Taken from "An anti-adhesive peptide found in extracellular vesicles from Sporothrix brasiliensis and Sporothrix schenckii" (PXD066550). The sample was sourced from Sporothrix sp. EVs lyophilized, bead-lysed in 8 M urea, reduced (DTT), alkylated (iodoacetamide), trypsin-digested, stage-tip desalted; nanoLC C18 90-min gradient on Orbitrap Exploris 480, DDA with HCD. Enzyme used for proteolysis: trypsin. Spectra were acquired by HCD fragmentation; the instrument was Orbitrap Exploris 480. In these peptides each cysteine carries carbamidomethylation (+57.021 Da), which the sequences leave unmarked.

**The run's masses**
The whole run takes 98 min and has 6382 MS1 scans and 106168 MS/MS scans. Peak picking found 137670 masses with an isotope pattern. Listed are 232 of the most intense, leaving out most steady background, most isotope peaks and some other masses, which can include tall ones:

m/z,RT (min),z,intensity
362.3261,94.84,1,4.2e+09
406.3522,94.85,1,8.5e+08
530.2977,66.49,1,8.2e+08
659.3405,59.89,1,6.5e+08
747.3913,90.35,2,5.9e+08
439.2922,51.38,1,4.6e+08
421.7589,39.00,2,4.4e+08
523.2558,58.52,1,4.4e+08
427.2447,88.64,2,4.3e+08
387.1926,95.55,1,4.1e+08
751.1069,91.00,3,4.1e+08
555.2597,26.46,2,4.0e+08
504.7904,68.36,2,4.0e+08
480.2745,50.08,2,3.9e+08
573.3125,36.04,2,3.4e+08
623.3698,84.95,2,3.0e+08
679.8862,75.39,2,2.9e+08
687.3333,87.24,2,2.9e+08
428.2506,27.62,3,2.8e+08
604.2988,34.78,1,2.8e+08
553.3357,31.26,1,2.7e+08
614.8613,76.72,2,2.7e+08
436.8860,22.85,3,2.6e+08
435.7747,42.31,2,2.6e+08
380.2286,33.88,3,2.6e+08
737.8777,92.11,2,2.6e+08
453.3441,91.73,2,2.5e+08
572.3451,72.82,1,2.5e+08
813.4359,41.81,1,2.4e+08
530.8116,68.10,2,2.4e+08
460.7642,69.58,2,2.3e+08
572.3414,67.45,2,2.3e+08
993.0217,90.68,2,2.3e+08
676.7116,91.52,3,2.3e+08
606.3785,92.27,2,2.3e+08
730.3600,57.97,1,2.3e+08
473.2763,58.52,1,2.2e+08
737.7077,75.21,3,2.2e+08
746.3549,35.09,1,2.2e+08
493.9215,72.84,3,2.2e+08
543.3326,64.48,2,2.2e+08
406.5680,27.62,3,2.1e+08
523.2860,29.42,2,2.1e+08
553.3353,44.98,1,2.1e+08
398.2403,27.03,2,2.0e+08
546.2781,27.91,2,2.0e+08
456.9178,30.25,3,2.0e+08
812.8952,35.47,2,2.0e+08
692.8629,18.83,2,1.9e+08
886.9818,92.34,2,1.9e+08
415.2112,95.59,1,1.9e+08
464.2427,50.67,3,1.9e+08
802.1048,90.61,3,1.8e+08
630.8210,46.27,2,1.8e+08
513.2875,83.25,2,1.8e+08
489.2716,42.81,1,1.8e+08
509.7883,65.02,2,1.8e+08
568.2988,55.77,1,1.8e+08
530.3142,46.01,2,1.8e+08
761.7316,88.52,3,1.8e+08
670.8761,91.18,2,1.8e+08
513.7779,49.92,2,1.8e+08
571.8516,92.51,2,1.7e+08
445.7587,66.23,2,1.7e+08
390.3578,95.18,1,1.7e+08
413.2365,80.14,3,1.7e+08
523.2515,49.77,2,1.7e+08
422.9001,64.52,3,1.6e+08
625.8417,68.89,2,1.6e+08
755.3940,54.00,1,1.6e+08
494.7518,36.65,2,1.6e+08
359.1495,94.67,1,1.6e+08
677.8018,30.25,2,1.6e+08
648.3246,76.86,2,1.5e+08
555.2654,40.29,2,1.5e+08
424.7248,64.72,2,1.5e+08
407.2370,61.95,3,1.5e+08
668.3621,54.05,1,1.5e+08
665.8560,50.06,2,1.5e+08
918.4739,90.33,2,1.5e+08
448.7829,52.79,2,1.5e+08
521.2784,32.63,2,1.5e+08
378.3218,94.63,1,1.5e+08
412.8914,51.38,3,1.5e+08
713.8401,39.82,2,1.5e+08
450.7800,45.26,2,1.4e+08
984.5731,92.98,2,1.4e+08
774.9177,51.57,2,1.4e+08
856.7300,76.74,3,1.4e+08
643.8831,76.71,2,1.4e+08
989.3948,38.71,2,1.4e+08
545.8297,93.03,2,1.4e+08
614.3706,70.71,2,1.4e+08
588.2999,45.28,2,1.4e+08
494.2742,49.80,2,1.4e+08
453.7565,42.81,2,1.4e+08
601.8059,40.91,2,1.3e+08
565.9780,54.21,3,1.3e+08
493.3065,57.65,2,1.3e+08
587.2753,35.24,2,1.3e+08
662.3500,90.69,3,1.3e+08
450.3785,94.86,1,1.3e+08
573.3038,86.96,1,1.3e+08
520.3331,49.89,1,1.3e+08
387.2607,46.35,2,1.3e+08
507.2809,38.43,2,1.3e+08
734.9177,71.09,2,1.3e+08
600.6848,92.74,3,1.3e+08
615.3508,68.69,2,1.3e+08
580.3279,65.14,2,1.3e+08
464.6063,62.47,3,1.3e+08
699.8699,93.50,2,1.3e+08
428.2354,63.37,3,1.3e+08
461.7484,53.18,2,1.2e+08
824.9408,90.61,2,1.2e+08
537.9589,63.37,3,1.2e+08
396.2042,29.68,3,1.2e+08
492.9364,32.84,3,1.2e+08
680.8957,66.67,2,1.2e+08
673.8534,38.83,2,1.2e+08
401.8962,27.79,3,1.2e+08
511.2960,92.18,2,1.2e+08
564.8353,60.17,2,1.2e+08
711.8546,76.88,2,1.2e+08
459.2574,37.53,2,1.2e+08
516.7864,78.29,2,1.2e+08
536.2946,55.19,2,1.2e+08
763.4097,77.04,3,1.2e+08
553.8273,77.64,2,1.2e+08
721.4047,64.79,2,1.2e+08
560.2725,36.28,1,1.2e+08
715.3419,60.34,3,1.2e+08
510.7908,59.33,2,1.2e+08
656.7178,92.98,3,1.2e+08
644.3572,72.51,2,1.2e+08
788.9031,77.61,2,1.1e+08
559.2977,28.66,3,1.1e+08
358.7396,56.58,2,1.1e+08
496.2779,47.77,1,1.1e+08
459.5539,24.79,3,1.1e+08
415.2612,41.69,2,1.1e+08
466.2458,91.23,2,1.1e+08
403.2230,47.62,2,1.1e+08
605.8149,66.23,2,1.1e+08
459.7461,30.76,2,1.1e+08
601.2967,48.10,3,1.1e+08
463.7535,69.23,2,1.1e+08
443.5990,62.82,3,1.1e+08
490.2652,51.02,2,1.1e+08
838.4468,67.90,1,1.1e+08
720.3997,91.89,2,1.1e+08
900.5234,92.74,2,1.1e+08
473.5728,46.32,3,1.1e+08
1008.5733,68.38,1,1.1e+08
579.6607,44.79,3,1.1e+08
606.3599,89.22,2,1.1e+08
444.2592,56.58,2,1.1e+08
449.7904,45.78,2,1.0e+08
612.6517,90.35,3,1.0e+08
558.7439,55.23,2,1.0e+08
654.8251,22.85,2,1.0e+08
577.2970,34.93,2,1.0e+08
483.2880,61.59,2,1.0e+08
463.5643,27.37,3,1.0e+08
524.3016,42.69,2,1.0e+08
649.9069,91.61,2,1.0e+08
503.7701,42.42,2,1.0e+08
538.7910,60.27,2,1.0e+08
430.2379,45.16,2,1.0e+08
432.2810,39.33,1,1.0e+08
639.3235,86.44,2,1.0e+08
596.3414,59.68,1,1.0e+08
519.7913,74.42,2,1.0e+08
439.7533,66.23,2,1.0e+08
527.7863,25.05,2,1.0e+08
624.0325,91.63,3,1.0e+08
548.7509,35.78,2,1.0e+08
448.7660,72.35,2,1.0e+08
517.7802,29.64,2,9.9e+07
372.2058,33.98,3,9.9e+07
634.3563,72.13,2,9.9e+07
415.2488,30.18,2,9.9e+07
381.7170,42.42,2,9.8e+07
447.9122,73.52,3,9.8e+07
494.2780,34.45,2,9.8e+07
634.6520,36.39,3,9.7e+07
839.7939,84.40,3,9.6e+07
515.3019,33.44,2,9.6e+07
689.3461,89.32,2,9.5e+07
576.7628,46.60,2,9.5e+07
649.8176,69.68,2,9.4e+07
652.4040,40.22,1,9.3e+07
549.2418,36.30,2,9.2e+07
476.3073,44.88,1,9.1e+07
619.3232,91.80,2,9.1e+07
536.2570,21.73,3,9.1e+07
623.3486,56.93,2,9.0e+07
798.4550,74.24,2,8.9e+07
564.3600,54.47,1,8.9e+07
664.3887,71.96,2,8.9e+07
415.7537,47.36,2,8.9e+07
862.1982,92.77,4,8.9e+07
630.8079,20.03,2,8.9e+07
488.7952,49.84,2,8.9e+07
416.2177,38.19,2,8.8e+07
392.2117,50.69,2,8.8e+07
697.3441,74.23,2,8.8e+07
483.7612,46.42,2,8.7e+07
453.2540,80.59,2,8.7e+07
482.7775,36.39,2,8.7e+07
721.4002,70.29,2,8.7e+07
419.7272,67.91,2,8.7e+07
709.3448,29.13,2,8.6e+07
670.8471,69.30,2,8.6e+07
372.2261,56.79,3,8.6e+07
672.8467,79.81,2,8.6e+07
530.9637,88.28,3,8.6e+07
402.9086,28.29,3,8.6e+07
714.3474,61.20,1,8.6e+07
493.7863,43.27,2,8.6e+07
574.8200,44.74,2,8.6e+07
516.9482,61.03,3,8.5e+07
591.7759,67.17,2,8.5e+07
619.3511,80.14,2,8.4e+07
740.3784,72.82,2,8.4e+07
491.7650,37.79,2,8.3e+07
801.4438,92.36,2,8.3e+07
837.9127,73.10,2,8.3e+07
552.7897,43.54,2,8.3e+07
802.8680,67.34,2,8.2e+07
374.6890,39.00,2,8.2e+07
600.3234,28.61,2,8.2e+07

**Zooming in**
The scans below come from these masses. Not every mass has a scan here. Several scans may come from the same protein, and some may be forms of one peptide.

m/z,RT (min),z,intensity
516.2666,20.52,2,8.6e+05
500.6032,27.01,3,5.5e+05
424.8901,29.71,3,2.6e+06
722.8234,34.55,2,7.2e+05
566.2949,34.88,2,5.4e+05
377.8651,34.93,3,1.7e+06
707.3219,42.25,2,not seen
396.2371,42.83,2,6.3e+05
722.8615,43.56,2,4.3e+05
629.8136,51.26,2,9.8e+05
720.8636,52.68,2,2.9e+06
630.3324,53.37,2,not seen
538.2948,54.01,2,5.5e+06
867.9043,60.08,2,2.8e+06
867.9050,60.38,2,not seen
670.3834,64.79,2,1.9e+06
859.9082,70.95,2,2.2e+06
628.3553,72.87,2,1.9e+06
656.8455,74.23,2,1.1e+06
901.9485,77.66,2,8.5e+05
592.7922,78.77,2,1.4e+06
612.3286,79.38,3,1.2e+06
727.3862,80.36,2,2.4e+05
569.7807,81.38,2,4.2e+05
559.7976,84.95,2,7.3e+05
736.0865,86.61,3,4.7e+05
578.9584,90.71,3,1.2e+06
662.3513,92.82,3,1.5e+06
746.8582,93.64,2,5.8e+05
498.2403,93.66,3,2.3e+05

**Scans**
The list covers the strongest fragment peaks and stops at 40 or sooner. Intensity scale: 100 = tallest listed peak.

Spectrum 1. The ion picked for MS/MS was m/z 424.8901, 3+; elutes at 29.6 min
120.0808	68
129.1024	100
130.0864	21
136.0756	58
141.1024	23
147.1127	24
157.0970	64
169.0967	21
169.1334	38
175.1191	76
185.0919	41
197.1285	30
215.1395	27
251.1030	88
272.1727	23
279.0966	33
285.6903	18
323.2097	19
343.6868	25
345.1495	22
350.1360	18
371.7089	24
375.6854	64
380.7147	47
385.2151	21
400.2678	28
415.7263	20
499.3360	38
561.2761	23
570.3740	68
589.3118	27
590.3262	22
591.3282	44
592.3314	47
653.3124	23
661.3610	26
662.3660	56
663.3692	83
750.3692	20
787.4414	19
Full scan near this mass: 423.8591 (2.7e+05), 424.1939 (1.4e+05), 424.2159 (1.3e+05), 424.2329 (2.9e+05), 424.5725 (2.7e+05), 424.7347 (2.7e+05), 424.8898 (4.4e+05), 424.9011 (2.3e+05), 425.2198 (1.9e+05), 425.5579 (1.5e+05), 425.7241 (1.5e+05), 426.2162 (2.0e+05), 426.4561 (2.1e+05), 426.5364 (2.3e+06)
Assigned peaks: {"y1": 175.1191, "y6-H2O 2+": 385.2151, "y6": 787.4414}
Candidate sequences:
* NEEIENQLKR | 0.60
* something else | 0.40

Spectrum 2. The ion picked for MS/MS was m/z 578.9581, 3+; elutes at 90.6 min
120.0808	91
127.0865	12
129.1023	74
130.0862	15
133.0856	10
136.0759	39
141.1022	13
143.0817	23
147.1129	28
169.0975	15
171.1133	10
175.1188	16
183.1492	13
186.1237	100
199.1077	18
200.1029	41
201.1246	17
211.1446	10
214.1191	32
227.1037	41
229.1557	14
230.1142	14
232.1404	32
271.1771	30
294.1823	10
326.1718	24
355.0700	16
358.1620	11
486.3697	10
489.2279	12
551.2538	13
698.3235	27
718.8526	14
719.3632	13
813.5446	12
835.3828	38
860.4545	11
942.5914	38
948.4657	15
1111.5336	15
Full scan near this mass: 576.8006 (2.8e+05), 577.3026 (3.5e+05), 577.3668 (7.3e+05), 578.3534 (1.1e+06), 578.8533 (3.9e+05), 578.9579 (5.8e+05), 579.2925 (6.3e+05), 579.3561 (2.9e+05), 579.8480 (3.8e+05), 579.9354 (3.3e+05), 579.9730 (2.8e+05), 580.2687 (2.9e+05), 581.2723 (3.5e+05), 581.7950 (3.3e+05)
Assigned peaks: {"imm(F)": 120.0808, "imm(Y)": 136.0759, "b2": 143.0817, "y1": 175.1188, "b3": 200.1029, "y2": 232.1404, "int. VPE": 326.1718, "int. HFFG": 489.2279, "y5": 551.2538, "y6": 698.3235, "y12 2+": 718.8526, "y7": 835.3828, "y8": 948.4657, "y9": 1111.5336}
Candidate sequences:
* AAGVPEVYIHFFGDGR | 0.99

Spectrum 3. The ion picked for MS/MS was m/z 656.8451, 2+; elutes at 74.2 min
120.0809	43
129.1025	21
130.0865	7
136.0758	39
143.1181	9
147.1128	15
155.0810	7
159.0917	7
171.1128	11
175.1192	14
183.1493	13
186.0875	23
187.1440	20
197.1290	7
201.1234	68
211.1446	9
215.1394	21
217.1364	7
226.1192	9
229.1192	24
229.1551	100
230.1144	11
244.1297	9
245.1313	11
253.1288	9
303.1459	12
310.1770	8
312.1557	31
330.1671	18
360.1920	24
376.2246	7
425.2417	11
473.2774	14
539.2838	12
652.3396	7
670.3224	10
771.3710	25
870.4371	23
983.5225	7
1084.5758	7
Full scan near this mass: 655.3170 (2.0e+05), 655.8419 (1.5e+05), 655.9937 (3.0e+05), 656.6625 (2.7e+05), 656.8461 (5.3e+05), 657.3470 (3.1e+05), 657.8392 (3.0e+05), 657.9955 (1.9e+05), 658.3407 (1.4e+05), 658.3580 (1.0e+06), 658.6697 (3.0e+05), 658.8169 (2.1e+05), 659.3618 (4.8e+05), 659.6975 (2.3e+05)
Assigned peaks: {"y1-H2O": 129.1025, "y1-NH3": 130.0865, "imm(Y)": 136.0758, "y1": 147.1128, "int. IT-CO": 187.1440, "int. IT-H2O": 197.1290, "a2": 201.1234, "int. IT": 215.1394, "b2": 229.1192, "int. TQ": 230.1144, "y2": 310.1770, "b3-H2O": 312.1557, "b3": 330.1671, "b4-H2O": 425.2417, "y4": 539.2838, "y5": 670.3224, "y6": 771.3710, "y7": 870.4371, "y8": 983.5225, "y9": 1084.5758}
Candidate sequences:
* DITLVTMTQYK | 0.99

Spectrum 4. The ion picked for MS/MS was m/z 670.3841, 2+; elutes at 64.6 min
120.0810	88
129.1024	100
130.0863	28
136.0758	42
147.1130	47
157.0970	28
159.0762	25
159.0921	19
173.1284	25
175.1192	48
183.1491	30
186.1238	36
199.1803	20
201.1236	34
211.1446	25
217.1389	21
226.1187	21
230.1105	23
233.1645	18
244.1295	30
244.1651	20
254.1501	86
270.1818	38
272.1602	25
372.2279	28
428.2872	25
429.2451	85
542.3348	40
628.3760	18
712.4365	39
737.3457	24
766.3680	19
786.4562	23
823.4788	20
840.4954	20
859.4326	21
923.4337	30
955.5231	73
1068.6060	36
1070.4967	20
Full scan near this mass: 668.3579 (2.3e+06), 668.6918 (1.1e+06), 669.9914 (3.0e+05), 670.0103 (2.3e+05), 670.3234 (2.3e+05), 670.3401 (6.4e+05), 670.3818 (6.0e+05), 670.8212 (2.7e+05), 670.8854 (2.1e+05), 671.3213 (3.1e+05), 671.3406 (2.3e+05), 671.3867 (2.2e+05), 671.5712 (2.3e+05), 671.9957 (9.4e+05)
Assigned peaks: {"y1-H2O": 129.1024, "y1-NH3": 130.0863, "y1": 147.1130, "b2": 159.0762, "int. SL-CO": 173.1284, "int. SL": 201.1236, "int. PQ": 226.1187, "a3": 244.1651, "b3-H2O": 254.1501, "b3": 272.1602, "y3": 372.2279, "y4": 429.2451, "y5": 542.3348, "y7": 712.4365, "y8": 840.4954, "y9": 955.5231, "y10": 1068.6060}
Candidate sequences:
* ASLLDQGIIGPQK | 0.99

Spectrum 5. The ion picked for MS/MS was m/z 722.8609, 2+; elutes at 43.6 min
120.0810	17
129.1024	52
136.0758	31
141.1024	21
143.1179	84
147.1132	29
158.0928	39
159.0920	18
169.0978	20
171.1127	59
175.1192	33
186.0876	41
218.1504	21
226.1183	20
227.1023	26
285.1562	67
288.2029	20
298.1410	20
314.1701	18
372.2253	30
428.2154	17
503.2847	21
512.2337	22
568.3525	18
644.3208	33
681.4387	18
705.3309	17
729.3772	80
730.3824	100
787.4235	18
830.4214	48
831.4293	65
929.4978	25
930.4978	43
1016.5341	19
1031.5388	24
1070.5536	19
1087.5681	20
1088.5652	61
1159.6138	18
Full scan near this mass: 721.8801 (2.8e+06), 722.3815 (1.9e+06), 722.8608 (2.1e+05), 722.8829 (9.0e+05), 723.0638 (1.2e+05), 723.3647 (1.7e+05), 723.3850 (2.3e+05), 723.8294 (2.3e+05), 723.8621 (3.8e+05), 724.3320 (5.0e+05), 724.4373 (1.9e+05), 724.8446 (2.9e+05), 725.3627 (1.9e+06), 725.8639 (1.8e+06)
Assigned peaks: {"y1-H2O": 129.1024, "a2": 141.1024, "y1": 147.1132, "b2": 169.0978, "y2": 218.1504, "b3": 298.1410, "y8": 787.4235, "y10": 929.4978, "y11": 1016.5341}
Candidate sequences:
* APEMSAAGVADQVAK | 0.90

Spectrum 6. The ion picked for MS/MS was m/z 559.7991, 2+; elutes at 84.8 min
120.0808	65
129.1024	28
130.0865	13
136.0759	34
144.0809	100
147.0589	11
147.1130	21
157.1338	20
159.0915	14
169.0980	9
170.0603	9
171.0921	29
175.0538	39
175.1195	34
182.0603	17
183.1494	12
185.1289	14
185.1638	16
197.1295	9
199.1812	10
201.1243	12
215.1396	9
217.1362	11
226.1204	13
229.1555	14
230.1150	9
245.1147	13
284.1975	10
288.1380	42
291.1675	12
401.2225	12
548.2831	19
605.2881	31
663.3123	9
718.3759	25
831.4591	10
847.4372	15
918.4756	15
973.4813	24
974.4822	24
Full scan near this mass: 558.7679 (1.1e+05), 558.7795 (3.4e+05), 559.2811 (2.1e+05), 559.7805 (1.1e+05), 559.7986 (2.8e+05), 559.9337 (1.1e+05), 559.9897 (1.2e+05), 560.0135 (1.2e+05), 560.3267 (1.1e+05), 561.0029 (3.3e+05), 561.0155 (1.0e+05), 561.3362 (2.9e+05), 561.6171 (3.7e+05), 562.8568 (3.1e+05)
Assigned peaks: {"y1-H2O": 129.1024, "y1-NH3": 130.0865, "a1": 147.0589, "y1": 147.1130, "b1": 175.0538, "y5-H2O 2+": 230.1150, "int. LLG": 284.1975, "b2": 288.1380, "y3": 291.1675, "b3": 401.2225, "y7": 605.2881, "y8": 718.3759, "y9": 831.4591}
Candidate sequences:
* (+43.01)-MLLLGAGESGK | 0.90

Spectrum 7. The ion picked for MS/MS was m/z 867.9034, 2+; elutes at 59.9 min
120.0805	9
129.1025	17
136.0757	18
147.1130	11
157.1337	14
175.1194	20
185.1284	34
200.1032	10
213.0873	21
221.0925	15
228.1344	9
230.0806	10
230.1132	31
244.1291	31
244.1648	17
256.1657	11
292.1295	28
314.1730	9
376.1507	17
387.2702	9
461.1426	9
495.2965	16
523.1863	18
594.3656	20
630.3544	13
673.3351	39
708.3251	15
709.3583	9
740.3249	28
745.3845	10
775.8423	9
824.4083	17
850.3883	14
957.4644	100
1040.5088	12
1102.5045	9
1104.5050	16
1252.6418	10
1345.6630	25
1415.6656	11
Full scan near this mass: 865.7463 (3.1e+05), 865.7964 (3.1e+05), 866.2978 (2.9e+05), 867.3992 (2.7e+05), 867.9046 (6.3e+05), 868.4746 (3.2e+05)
Assigned peaks: {"imm(Y)": 136.0757, "a2": 157.1337, "y1": 175.1194, "b2": 185.1284, "b3": 256.1657, "int. PDY": 376.1507, "y3": 387.2702, "int. PDYM(+15.99)": 523.1863, "y5": 630.3544, "y12-CH4SO 2+": 708.3251, "y12 2+": 740.3249, "y6": 745.3845, "y13 2+": 775.8423, "y8": 957.4644, "y9": 1104.5050}
Candidate sequences:
* IAAPDYM(+15.99)PDDQDVLR | 0.99

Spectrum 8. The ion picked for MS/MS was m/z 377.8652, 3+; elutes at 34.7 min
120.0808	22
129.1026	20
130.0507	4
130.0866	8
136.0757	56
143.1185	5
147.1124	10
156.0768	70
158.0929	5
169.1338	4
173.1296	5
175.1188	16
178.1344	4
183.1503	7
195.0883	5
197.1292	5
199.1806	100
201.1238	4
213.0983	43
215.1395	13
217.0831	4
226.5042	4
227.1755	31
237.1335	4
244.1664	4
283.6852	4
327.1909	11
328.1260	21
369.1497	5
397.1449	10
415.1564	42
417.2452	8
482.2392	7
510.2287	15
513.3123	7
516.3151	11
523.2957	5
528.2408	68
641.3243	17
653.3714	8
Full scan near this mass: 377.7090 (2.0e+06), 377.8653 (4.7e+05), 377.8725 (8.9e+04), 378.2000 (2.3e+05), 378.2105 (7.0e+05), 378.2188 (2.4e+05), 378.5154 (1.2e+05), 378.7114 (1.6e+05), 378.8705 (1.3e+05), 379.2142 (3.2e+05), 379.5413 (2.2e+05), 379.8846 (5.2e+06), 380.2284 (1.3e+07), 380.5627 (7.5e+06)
Assigned peaks: {"imm(Y)": 136.0757, "y1-NH3": 158.0929, "y1": 175.1188, "y5 2+": 327.1909, "y3": 417.2452, "y4": 516.3151, "y5": 653.3714}
Candidate sequences:
* YTDVHVLER | 0.95

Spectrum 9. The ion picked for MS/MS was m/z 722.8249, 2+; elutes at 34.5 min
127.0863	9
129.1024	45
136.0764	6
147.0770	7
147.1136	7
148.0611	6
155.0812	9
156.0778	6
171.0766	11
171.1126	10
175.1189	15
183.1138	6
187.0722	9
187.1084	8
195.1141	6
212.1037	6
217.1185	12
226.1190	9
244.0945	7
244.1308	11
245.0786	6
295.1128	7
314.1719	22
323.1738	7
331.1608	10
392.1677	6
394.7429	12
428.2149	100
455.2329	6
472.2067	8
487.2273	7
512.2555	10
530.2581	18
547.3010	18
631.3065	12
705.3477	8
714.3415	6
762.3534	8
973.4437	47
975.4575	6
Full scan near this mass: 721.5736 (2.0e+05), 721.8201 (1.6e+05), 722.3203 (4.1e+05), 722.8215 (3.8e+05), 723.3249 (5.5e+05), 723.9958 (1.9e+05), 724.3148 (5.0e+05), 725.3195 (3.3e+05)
Assigned peaks: {"b2": 171.1126, "y1": 175.1189, "int. GEG": 244.0945, "b5": 472.2067, "y8 2+": 487.2273, "y4-H2O": 512.2555, "y4": 530.2581, "y5": 631.3065, "y6": 762.3534, "y8": 973.4437}
Candidate sequences:
* LGEGDPNMTPEER | 0.99

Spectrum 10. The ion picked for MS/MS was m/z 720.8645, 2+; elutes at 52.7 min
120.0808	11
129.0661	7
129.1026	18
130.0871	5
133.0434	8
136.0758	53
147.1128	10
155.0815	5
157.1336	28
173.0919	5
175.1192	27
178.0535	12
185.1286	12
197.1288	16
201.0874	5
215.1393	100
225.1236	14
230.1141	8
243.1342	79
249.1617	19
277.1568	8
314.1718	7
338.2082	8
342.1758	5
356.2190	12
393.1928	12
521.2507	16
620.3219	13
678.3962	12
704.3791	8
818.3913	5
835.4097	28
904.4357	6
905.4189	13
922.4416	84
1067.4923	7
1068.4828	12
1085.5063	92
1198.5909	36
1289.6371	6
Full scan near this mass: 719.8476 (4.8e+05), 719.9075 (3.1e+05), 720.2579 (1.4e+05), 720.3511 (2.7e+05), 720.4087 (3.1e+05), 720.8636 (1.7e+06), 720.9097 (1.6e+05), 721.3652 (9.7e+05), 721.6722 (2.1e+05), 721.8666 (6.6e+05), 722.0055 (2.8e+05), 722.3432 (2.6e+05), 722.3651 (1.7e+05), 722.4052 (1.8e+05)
Assigned peaks: {"imm(Y)": 136.0758, "y1": 175.1192, "a2": 215.1393, "b2-H2O": 225.1236, "b2": 243.1342, "int. IY-CO": 249.1617, "int. IY": 277.1568, "b3-H2O": 338.2082, "b3": 356.2190, "y3": 393.1928, "y4": 521.2507, "y5": 620.3219, "y7-NH3": 818.3913, "y7": 835.4097, "y8-H2O": 904.4357, "y8-NH3": 905.4189, "y8": 922.4416, "y9-H2O": 1067.4923, "y9-NH3": 1068.4828, "y9": 1085.5063, "y10": 1198.5909}
Candidate sequences:
* EIIYSNTVQSMR | 0.99

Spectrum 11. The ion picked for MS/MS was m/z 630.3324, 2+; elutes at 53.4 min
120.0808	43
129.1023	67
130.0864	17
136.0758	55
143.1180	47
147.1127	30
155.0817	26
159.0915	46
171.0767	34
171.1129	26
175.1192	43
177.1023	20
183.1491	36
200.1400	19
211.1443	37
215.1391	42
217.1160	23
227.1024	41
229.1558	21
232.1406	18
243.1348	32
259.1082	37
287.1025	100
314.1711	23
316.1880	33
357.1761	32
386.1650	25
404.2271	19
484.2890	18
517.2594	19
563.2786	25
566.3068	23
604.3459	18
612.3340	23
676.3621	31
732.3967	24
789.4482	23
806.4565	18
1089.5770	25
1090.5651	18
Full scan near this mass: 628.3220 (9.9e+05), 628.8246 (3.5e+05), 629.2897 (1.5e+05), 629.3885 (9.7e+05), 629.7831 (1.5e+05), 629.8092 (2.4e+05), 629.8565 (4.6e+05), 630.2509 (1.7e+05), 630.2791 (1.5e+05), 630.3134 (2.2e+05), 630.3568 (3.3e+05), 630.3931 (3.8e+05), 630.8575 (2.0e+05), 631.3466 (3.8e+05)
Assigned peaks: {"a2": 143.1180, "b2": 171.1129, "y1": 175.1192, "y6": 604.3459, "y7": 732.3967}
Candidate sequences:
* AVEDLQTLAGSR | 0.90

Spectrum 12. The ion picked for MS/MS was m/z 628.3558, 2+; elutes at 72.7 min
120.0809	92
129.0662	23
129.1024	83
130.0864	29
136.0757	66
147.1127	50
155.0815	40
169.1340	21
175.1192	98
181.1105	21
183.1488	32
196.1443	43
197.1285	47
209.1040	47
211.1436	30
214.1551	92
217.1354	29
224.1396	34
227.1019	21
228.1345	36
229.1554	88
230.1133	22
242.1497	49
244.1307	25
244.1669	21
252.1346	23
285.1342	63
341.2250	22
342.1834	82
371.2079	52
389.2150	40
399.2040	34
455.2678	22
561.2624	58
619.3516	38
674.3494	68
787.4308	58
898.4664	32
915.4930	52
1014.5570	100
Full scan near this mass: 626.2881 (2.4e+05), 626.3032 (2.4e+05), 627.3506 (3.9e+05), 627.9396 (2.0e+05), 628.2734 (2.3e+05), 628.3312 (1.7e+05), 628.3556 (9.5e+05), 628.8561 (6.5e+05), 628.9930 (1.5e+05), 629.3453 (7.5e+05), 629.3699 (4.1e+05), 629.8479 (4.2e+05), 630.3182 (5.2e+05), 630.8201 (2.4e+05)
Assigned peaks: {"y1": 175.1192, "a2": 214.1551, "b2-H2O": 224.1396, "int. VQ": 228.1345, "b2": 242.1497, "y3-H2O": 371.2079, "y3": 389.2150, "y5": 561.2624, "precursor-H2O 2+": 619.3516, "y6": 674.3494, "y7": 787.4308, "y8-NH3": 898.4664, "y8": 915.4930, "y9": 1014.5570}
Candidate sequences:
* QIVQLLGDVDR | 0.99

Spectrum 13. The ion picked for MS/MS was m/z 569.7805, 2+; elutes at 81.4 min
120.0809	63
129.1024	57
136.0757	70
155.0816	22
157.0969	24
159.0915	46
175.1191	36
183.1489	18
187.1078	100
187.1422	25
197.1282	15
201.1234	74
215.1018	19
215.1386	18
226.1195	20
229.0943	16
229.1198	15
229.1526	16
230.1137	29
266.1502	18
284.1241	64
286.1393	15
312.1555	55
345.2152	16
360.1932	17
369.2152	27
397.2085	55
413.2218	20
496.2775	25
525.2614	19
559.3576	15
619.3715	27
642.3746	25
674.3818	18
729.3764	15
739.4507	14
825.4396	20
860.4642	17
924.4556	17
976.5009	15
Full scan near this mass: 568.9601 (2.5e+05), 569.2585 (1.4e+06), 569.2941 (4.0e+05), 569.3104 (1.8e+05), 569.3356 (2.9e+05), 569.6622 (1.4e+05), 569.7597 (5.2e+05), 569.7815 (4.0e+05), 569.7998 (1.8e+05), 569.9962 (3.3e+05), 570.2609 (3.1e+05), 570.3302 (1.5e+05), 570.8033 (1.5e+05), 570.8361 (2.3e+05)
Assigned peaks: {"imm(Y)": 136.0757, "imm(W)": 159.0915, "y1": 175.1191, "y5": 559.3576, "y6": 674.3818, "y7": 860.4642}
Candidate sequences:
* YDWDLLASR | 0.85
* something else | 0.15

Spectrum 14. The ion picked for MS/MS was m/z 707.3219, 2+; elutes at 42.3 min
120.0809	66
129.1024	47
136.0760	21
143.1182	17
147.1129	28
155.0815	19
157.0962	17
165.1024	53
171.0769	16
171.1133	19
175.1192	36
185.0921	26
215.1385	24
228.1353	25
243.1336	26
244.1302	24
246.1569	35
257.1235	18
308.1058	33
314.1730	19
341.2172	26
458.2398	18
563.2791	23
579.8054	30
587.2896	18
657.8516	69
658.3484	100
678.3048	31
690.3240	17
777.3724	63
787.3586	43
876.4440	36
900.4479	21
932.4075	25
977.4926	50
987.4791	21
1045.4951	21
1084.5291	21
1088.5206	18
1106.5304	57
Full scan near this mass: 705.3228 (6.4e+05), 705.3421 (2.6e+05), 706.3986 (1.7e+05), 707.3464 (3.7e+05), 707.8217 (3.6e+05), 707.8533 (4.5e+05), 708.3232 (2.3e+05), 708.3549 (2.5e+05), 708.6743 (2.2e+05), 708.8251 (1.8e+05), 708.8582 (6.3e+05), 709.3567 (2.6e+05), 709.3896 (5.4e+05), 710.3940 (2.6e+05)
Assigned peaks: {"imm(F)": 120.0809, "y1": 175.1192, "b2": 308.1058, "int. VVD": 314.1730, "y5": 563.2791, "y6": 678.3048, "y7": 777.3724, "y8": 876.4440, "y9": 977.4926, "y10-H2O": 1088.5206, "y10": 1106.5304}
Candidate sequences:
* FCETVVDESATR | 0.99

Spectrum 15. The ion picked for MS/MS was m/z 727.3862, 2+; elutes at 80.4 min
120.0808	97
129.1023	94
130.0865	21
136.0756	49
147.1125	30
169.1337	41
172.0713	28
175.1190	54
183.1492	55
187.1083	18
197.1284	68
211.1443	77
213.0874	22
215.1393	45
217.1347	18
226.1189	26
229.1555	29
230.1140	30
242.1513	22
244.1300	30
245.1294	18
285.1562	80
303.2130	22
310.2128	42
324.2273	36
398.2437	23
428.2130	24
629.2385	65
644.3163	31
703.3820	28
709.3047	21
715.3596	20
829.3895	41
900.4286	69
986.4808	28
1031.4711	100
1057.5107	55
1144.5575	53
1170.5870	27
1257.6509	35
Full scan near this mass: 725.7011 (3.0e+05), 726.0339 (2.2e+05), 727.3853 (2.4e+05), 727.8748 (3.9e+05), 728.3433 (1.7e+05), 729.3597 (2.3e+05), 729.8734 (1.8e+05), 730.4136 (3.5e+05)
Assigned peaks: {"a2": 169.1337, "y1": 175.1190, "b2": 197.1284, "b3": 310.2128, "int. PLI": 324.2273, "y5": 644.3163, "y6": 715.3596, "y7": 829.3895, "y8": 900.4286, "y9": 1031.4711, "y10": 1144.5575, "y11": 1257.6509}
Candidate sequences:
* VPLIMANAPEGWR | 0.99

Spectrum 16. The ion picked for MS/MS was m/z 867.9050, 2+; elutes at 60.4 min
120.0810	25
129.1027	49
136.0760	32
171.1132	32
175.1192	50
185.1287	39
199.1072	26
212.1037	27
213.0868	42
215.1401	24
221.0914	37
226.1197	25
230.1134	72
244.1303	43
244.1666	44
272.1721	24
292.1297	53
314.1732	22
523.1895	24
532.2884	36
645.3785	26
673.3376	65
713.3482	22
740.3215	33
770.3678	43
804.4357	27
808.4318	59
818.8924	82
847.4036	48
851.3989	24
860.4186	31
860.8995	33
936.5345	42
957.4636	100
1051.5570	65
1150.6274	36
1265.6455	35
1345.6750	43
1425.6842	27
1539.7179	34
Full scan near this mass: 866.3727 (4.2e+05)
Same precursor as scan 7. Shared peaks include scan 7's b2, y1, y8 and y12 2+.
Assigned peaks: {"imm(Y)": 136.0760, "y1": 175.1192, "b2": 185.1287, "y12 2+": 740.3215, "y7": 860.4186, "y8": 957.4636}
Candidate sequences:
* IAAPDYM(+15.99)PDDQDVLR | 0.90

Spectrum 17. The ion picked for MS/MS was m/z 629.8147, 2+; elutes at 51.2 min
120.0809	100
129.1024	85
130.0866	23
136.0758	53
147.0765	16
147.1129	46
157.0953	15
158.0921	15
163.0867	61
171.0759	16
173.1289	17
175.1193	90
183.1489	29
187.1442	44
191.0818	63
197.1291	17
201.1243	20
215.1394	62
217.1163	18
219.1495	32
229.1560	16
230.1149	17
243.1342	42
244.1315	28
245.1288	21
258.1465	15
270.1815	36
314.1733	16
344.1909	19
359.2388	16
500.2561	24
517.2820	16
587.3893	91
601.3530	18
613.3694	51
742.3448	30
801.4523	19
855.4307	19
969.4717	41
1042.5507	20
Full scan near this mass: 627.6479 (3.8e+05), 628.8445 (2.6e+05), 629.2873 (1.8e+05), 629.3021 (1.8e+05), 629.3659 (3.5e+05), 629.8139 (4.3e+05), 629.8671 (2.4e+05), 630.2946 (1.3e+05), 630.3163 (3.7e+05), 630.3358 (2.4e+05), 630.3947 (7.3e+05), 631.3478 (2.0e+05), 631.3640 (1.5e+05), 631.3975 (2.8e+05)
Assigned peaks: {"imm(F)": 120.0809, "y1-H2O": 129.1024, "y1-NH3": 130.0866, "y1": 147.1129, "a1": 163.0867, "b1": 191.0818, "y2-NH3": 217.1163, "y4": 500.2561, "b4": 517.2820, "y6": 742.3448, "y7": 855.4307, "y8": 969.4717}
Candidate sequences:
* (+43.01)-FVNLNQHESK | 0.90

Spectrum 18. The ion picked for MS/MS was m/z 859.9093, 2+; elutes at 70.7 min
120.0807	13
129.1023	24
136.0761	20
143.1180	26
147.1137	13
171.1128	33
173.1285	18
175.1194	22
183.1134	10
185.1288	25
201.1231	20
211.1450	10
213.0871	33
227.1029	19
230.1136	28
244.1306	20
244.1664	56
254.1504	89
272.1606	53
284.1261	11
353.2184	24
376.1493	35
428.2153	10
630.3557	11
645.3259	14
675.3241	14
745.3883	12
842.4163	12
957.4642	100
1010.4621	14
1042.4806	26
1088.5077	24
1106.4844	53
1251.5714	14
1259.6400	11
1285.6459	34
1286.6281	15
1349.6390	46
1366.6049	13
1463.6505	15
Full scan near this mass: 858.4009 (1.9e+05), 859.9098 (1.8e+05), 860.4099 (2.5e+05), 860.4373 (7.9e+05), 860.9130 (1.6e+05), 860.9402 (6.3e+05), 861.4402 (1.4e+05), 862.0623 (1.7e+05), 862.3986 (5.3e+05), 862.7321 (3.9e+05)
Against scan 7, this peptide measures about 15.99 Da lighter. Recurring here: scan 7's b2, y1, y5, y6 and y8. Shifted by that mass: that scan's y9 to 1088.5077.
Assigned peaks: {"imm(Y)": 136.0761, "y1": 175.1194, "b2": 185.1288, "int. APD": 284.1261, "b4": 353.2184, "int. PDY": 376.1493, "y5": 630.3557, "y6": 745.3883, "y8": 957.4642, "y9": 1088.5077, "y10": 1251.5714, "y11": 1366.6049, "y12": 1463.6505}
Candidate sequences:
* IAAPDYMPDDQDVLR | 0.99

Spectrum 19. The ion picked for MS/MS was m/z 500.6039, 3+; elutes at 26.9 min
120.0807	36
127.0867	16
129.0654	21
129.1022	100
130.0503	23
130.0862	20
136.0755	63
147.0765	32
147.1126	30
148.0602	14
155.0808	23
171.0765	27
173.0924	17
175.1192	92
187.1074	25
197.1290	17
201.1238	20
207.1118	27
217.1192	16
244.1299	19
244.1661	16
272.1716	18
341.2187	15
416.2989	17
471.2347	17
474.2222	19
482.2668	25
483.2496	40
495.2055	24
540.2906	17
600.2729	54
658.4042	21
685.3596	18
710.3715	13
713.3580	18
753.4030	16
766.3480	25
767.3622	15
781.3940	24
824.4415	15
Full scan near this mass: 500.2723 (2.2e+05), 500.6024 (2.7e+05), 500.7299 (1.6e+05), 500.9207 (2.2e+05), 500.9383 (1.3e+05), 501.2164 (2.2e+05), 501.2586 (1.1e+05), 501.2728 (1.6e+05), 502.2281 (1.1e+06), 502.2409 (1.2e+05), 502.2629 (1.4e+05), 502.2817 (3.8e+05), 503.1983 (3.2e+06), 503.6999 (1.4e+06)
Assigned peaks: {"y1": 175.1192, "y3": 416.2989, "b4": 471.2347, "b5": 600.2729, "y5": 658.4042, "a6": 685.3596, "b6": 713.3580}
Candidate sequences:
* ARNEEIENQLKR | 0.99

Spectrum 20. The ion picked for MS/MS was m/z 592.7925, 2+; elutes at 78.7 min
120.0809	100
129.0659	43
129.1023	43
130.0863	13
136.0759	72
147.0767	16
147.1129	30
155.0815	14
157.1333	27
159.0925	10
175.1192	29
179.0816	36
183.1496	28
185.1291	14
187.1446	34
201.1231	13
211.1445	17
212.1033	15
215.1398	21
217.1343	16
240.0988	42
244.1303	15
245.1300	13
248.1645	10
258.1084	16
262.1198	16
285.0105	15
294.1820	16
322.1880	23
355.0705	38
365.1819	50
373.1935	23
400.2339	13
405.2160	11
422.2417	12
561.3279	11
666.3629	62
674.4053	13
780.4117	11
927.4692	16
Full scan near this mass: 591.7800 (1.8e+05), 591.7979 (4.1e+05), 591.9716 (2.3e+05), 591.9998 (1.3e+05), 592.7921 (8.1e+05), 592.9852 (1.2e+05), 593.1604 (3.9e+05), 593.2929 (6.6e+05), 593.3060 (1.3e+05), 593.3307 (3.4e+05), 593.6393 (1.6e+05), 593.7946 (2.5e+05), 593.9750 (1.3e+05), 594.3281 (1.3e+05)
Assigned peaks: {"imm(F)": 120.0809, "y1-H2O": 129.1023, "y1-NH3": 130.0863, "y1": 147.1129, "b2-H2O": 240.0988, "b2": 258.1084, "y2": 294.1820, "y3-NH3": 405.2160, "y3": 422.2417, "y5": 666.3629, "y6": 780.4117, "y7": 927.4692}
Candidate sequences:
* EQFNPFQFK | 0.99

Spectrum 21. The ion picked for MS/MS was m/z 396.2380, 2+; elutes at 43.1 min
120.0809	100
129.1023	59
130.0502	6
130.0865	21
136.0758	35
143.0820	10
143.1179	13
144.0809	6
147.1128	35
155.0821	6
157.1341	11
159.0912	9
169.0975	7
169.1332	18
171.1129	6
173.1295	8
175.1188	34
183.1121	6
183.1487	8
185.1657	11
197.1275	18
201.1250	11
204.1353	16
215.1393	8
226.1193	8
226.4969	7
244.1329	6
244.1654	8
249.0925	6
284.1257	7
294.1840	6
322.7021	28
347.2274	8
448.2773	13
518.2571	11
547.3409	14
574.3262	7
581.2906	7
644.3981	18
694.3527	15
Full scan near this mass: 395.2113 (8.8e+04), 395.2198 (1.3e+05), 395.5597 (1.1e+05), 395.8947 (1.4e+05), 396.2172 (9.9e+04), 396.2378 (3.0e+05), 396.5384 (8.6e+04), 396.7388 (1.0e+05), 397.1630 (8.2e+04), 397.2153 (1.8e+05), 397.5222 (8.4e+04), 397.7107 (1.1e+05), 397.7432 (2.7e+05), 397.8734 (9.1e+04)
Assigned peaks: {"imm(F)": 120.0809, "y1-H2O": 129.1023, "y1-NH3": 130.0865, "y1": 147.1128, "y6 2+": 322.7021, "y3": 347.2274, "y4": 448.2773, "y5": 547.3409, "y6": 644.3981}
Candidate sequences:
* FPVTSLK | 0.95

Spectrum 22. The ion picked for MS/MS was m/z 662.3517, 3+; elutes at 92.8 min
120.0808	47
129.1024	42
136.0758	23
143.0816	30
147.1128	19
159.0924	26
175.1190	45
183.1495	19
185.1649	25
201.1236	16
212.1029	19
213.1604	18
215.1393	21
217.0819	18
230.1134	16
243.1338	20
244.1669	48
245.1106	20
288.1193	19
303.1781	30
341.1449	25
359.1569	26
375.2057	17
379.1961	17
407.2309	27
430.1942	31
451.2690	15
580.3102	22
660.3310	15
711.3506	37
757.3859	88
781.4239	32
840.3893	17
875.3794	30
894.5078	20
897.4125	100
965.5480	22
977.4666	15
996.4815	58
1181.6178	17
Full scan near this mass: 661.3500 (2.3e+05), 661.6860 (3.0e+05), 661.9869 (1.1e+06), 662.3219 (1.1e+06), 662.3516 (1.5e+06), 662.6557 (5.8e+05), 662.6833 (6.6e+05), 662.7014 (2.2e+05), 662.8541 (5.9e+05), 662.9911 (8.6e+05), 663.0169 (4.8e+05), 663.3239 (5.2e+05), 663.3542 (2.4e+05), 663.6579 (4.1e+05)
Assigned peaks: {"y1": 175.1190, "a2": 185.1649, "b2": 213.1604, "y2": 303.1781, "y6 2+": 379.1961, "y5": 660.3310, "y6": 757.3859, "y10-H2O": 1181.6178}
Candidate sequences:
* VILEAMESLELPLEDQR | 0.70
* something else | 0.30

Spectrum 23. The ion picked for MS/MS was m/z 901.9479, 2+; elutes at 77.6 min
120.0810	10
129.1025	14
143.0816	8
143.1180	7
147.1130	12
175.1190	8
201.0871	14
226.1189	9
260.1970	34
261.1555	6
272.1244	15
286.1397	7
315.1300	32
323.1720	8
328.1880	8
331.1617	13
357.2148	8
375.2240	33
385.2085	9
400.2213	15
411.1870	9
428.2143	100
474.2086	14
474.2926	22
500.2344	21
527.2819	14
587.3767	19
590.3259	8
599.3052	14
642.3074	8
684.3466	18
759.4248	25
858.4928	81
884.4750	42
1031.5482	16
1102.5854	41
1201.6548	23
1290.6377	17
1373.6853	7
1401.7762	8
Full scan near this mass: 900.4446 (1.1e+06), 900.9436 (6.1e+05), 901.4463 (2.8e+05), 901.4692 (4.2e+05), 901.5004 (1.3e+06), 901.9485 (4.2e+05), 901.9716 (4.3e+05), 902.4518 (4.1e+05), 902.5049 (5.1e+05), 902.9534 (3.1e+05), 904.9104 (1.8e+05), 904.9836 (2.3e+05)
Assigned peaks: {"imm(F)": 120.0810, "y1-H2O": 129.1025, "a2": 143.1180, "y1": 147.1130, "y2": 261.1555, "y3-NH3": 357.2148, "y11": 1290.6377}
Candidate sequences:
* GLINDPDIDNSFQINK | 0.60
* something else | 0.40

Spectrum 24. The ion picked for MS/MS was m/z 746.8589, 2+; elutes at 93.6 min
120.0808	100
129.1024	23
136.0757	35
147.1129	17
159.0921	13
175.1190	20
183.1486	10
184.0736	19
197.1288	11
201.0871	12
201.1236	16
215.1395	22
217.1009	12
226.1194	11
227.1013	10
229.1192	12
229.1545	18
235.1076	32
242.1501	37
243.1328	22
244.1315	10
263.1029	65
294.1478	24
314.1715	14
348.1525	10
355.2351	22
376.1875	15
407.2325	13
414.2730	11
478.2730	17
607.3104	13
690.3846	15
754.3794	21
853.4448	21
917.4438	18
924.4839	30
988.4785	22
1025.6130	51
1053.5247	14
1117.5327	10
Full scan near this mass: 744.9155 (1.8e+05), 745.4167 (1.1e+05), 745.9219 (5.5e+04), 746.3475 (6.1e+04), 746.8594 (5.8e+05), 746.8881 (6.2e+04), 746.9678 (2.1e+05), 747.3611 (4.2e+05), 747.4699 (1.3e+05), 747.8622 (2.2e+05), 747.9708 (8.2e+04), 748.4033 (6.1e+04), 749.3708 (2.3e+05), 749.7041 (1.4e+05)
Assigned peaks: {"imm(F)": 120.0808, "y1-H2O": 129.1024, "imm(Y)": 136.0757, "y1": 147.1129, "int. EA": 201.0871, "int. DL-CO": 201.1236, "int. LE-CO": 215.1395, "int. DL": 229.1192, "a2": 235.1076, "int. LE": 243.1328, "b2": 263.1029, "y2": 294.1478, "int. LEA": 314.1715, "int. FEA": 348.1525, "b3": 376.1875, "y3": 407.2325, "y4-CH4SO": 414.2730, "y4": 478.2730, "y5": 607.3104, "y6-CH4SO": 690.3846, "y6": 754.3794, "y7-CH4SO": 853.4448, "y7": 917.4438, "y8-CH4SO": 924.4839, "y8": 988.4785, "y9-CH4SO": 1053.5247, "y9": 1117.5327}
Candidate sequences:
* FDLEAYFEALM(+15.99)K | 0.99

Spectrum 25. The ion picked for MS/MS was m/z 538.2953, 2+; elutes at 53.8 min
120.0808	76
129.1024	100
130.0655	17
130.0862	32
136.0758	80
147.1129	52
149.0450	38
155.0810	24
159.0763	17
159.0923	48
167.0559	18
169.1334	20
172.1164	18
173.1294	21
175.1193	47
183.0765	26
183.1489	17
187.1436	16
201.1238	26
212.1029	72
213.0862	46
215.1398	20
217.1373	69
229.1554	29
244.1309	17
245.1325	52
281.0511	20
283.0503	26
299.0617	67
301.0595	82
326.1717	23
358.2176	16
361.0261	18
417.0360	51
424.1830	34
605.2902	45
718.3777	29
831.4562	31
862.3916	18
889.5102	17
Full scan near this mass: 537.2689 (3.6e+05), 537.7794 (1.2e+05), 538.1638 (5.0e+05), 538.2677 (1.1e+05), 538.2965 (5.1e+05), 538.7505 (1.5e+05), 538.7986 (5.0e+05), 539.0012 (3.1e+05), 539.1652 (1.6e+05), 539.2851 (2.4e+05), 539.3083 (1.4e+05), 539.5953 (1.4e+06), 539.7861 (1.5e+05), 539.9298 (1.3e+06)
Against scan 6, this peptide measures about 43.01 Da lighter. The peaks in common include that scan's y1, y7, y8 and y9. Moved by the same mass: that scan's b2 to 245.1325, b3 to 358.2176.
Assigned peaks: {"y1-H2O": 129.1024, "y1-NH3": 130.0862, "y1": 147.1129, "a2": 217.1373, "b2": 245.1325, "b3": 358.2176, "y7": 605.2902, "y8": 718.3777, "y9": 831.4562}
Candidate sequences:
* MLLLGAGESGK | 0.90

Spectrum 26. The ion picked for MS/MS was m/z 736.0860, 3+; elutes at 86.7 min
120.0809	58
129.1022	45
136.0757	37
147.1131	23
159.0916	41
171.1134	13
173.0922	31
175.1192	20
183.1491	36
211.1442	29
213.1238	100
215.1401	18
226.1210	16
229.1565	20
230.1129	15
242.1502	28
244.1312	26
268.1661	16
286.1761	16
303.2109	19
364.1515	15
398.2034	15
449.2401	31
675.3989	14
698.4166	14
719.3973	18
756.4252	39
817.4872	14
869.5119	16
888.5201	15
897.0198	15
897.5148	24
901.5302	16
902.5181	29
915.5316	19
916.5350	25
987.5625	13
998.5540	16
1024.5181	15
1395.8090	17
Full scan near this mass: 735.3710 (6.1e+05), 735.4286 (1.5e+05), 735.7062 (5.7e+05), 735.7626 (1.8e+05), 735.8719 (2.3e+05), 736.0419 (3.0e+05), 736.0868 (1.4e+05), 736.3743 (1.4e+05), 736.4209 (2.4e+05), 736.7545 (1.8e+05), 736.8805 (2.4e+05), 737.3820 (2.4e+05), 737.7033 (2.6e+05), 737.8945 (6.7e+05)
Assigned peaks: none
Candidate sequences: none found

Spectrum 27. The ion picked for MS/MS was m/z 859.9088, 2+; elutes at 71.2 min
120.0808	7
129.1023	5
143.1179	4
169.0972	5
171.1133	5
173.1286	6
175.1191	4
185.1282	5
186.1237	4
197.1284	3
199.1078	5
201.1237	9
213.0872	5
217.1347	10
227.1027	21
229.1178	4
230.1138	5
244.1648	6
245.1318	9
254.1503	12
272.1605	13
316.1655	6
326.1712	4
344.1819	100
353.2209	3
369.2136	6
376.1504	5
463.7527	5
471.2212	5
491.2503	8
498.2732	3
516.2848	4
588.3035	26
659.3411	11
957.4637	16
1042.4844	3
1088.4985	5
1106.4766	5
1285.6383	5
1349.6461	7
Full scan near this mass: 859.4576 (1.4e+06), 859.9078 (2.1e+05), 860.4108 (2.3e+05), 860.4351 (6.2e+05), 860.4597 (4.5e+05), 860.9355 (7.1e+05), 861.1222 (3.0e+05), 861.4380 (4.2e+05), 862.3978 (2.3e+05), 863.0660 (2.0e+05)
Same precursor as scan 18. Shared peaks include that scan's b2, b4, y1, y8 and y9.
Assigned peaks: {"y1": 175.1191, "b2": 185.1282, "b4": 353.2209, "y8": 957.4637, "y9": 1088.4985}
Candidate sequences:
* IAAPDYMPDDQDVLR | 0.90

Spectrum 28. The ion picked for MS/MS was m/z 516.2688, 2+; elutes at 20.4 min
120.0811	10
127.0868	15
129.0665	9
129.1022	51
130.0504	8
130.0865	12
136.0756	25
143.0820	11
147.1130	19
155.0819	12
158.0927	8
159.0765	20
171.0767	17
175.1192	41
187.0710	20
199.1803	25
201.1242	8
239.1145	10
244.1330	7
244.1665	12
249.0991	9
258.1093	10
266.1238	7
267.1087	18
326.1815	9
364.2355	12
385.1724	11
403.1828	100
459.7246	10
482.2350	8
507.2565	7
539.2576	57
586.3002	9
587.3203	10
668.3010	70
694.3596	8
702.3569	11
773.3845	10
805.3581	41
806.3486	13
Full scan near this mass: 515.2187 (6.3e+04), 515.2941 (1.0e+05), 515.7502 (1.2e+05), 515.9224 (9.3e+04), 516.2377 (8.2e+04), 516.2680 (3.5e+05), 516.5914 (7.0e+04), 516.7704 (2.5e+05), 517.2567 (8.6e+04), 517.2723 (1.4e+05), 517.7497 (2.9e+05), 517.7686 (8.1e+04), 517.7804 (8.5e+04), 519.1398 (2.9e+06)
Assigned peaks: {"imm(Y)": 136.0756, "y1-NH3": 158.0927, "int. EG-CO": 159.0765, "y1": 175.1192, "int. EG": 187.0710, "a2": 199.1803, "int. HE-CO": 239.1145, "int. HE-H2O": 249.0991, "int. HE": 267.1087, "b3": 364.2355, "y7 2+": 403.1828, "y8 2+": 459.7246, "y4": 482.2350, "precursor-H2O 2+": 507.2565, "y5": 539.2576, "y6": 668.3010, "y7": 805.3581}
Candidate sequences:
* LIHEGGYSR | 0.99

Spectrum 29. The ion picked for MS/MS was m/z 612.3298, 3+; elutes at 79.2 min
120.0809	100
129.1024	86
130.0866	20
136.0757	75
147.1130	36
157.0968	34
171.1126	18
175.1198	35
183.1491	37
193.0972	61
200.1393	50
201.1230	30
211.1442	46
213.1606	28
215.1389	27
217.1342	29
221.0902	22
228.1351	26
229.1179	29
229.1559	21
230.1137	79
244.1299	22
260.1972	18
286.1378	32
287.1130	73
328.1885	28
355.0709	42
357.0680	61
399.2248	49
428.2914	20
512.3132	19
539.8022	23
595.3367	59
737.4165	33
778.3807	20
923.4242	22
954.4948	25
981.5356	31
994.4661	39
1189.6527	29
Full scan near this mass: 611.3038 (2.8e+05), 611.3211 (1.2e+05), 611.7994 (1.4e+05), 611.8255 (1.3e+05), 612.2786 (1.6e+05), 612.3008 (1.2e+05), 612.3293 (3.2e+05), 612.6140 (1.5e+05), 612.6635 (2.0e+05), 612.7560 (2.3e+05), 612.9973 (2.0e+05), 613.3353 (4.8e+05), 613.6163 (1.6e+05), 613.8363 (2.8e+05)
Assigned peaks: {"y1-H2O": 129.1024, "y1-NH3": 130.0866, "imm(Y)": 136.0757, "y1": 147.1130, "a2": 193.0972, "b2": 221.0902, "y2": 260.1972, "y10 2+": 595.3367, "y10": 1189.6527}
Candidate sequences:
* GYNPLTPPDLLQHEIK | 0.90

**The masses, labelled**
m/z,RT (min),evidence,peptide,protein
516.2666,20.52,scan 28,LIHEGGYSR,GPA1
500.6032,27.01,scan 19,ARNEEIENQLKR,GPA1
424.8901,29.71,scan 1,NEEIENQLKR (uncertain),"GPA1, if the peptide is right"
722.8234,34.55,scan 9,LGEGDPNMTPEER,NOP14
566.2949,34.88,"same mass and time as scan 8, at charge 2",YTDVHVLER,Tr-type G domain-containing protein (A0ABP0ARQ6)
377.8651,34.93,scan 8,YTDVHVLER,Tr-type G domain-containing protein (A0ABP0ARQ6)
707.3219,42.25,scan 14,FCETVVDESATR,Tr-type G domain-containing protein (A0ABP0ARQ6)
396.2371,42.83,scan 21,FPVTSLK,NOP14
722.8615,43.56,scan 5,APEMSAAGVADQVAK,"phosphoglycerate mutase (2,3-diphosphoglycerate-independent) (A0ABP0BPM1)"
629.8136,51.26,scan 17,(+43.01)-FVNLNQHESK,GPA1
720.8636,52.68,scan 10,EIIYSNTVQSMR,GPA1
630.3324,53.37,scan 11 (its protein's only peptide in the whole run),AVEDLQTLAGSR,Nuclear pore complex protein Nup85 (A0ABP0DSG4) (rests on one peptide)
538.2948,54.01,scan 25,MLLLGAGESGK,GPA1
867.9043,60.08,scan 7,IAAPDYM(+15.99)PDDQDVLR,GPA1
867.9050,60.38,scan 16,IAAPDYM(+15.99)PDDQDVLR,GPA1
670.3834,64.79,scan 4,ASLLDQGIIGPQK,NOP14
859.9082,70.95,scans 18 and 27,IAAPDYMPDDQDVLR,GPA1
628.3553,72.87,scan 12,QIVQLLGDVDR,"phosphoglycerate mutase (2,3-diphosphoglycerate-independent) (A0ABP0BPM1)"
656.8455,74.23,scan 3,DITLVTMTQYK,"phosphoglycerate mutase (2,3-diphosphoglycerate-independent) (A0ABP0BPM1)"
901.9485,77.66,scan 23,GLINDPDIDNSFQINK (uncertain),"ARO3, if the peptide is right"
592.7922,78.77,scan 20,EQFNPFQFK,NOP14
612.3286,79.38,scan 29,GYNPLTPPDLLQHEIK,ARO3
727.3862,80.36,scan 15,VPLIMANAPEGWR,"a variant or close relative of phosphoglycerate mutase (2,3-diphosphoglycerate-independent) (A0ABP0BPM1)"
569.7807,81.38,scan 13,YDWDLLASR,Tr-type G domain-containing protein (A0ABP0ARQ6)
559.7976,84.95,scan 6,(+43.01)-MLLLGAGESGK,GPA1
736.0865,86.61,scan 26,unassigned,-
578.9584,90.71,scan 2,AAGVPEVYIHFFGDGR,"phosphoglycerate mutase (2,3-diphosphoglycerate-independent) (A0ABP0BPM1)"
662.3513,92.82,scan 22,VILEAMESLELPLEDQR (uncertain),"GPA1, if the peptide is right"
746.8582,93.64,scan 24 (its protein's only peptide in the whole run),FDLEAYFEALM(+15.99)K,TIM11 (rests on one peptide)
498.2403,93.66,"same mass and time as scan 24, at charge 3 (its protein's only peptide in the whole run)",FDLEAYFEALM(+15.99)K,TIM11 (rests on one peptide)

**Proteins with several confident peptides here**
- Scans 2, 3, 5, 12 and 15: 5 peptides of phosphoglycerate mutase (2,3-diphosphoglycerate-independent) (SEUCBS140593_004605, A0ABP0BPM1, Sporothrix eucalyptigena) or of its close relatives.
- Scans 4, 9, 20 and 21: 4 peptides of Nucleolar complex protein 14 (NOP14, A0ABP0CHN4, Sporothrix eucalyptigena). These scans cover residues 11-23, 66-74, 82-88 and 136-148 of its 984 residues.
- Scans 6, 7, 10, 16, 17, 18, 19, 25, 27 and 28: 6 peptides of Guanine nucleotide-binding protein subunit alpha (GPA1, A0ABP0AMT0, Sporothrix eucalyptigena). These scans cover residues 14-25, 36-46, 55-63, 71-82, 162-176 and 307-316 of its 353 residues. Scans 1 and 22 may belong here too.
- Scans 8, 13 and 14: 3 peptides of Tr-type G domain-containing protein (SEUCBS140593_000657, A0ABP0ARQ6, Sporothrix eucalyptigena). These scans cover residues 179-187, 679-690 and 739-747 of its 988 residues.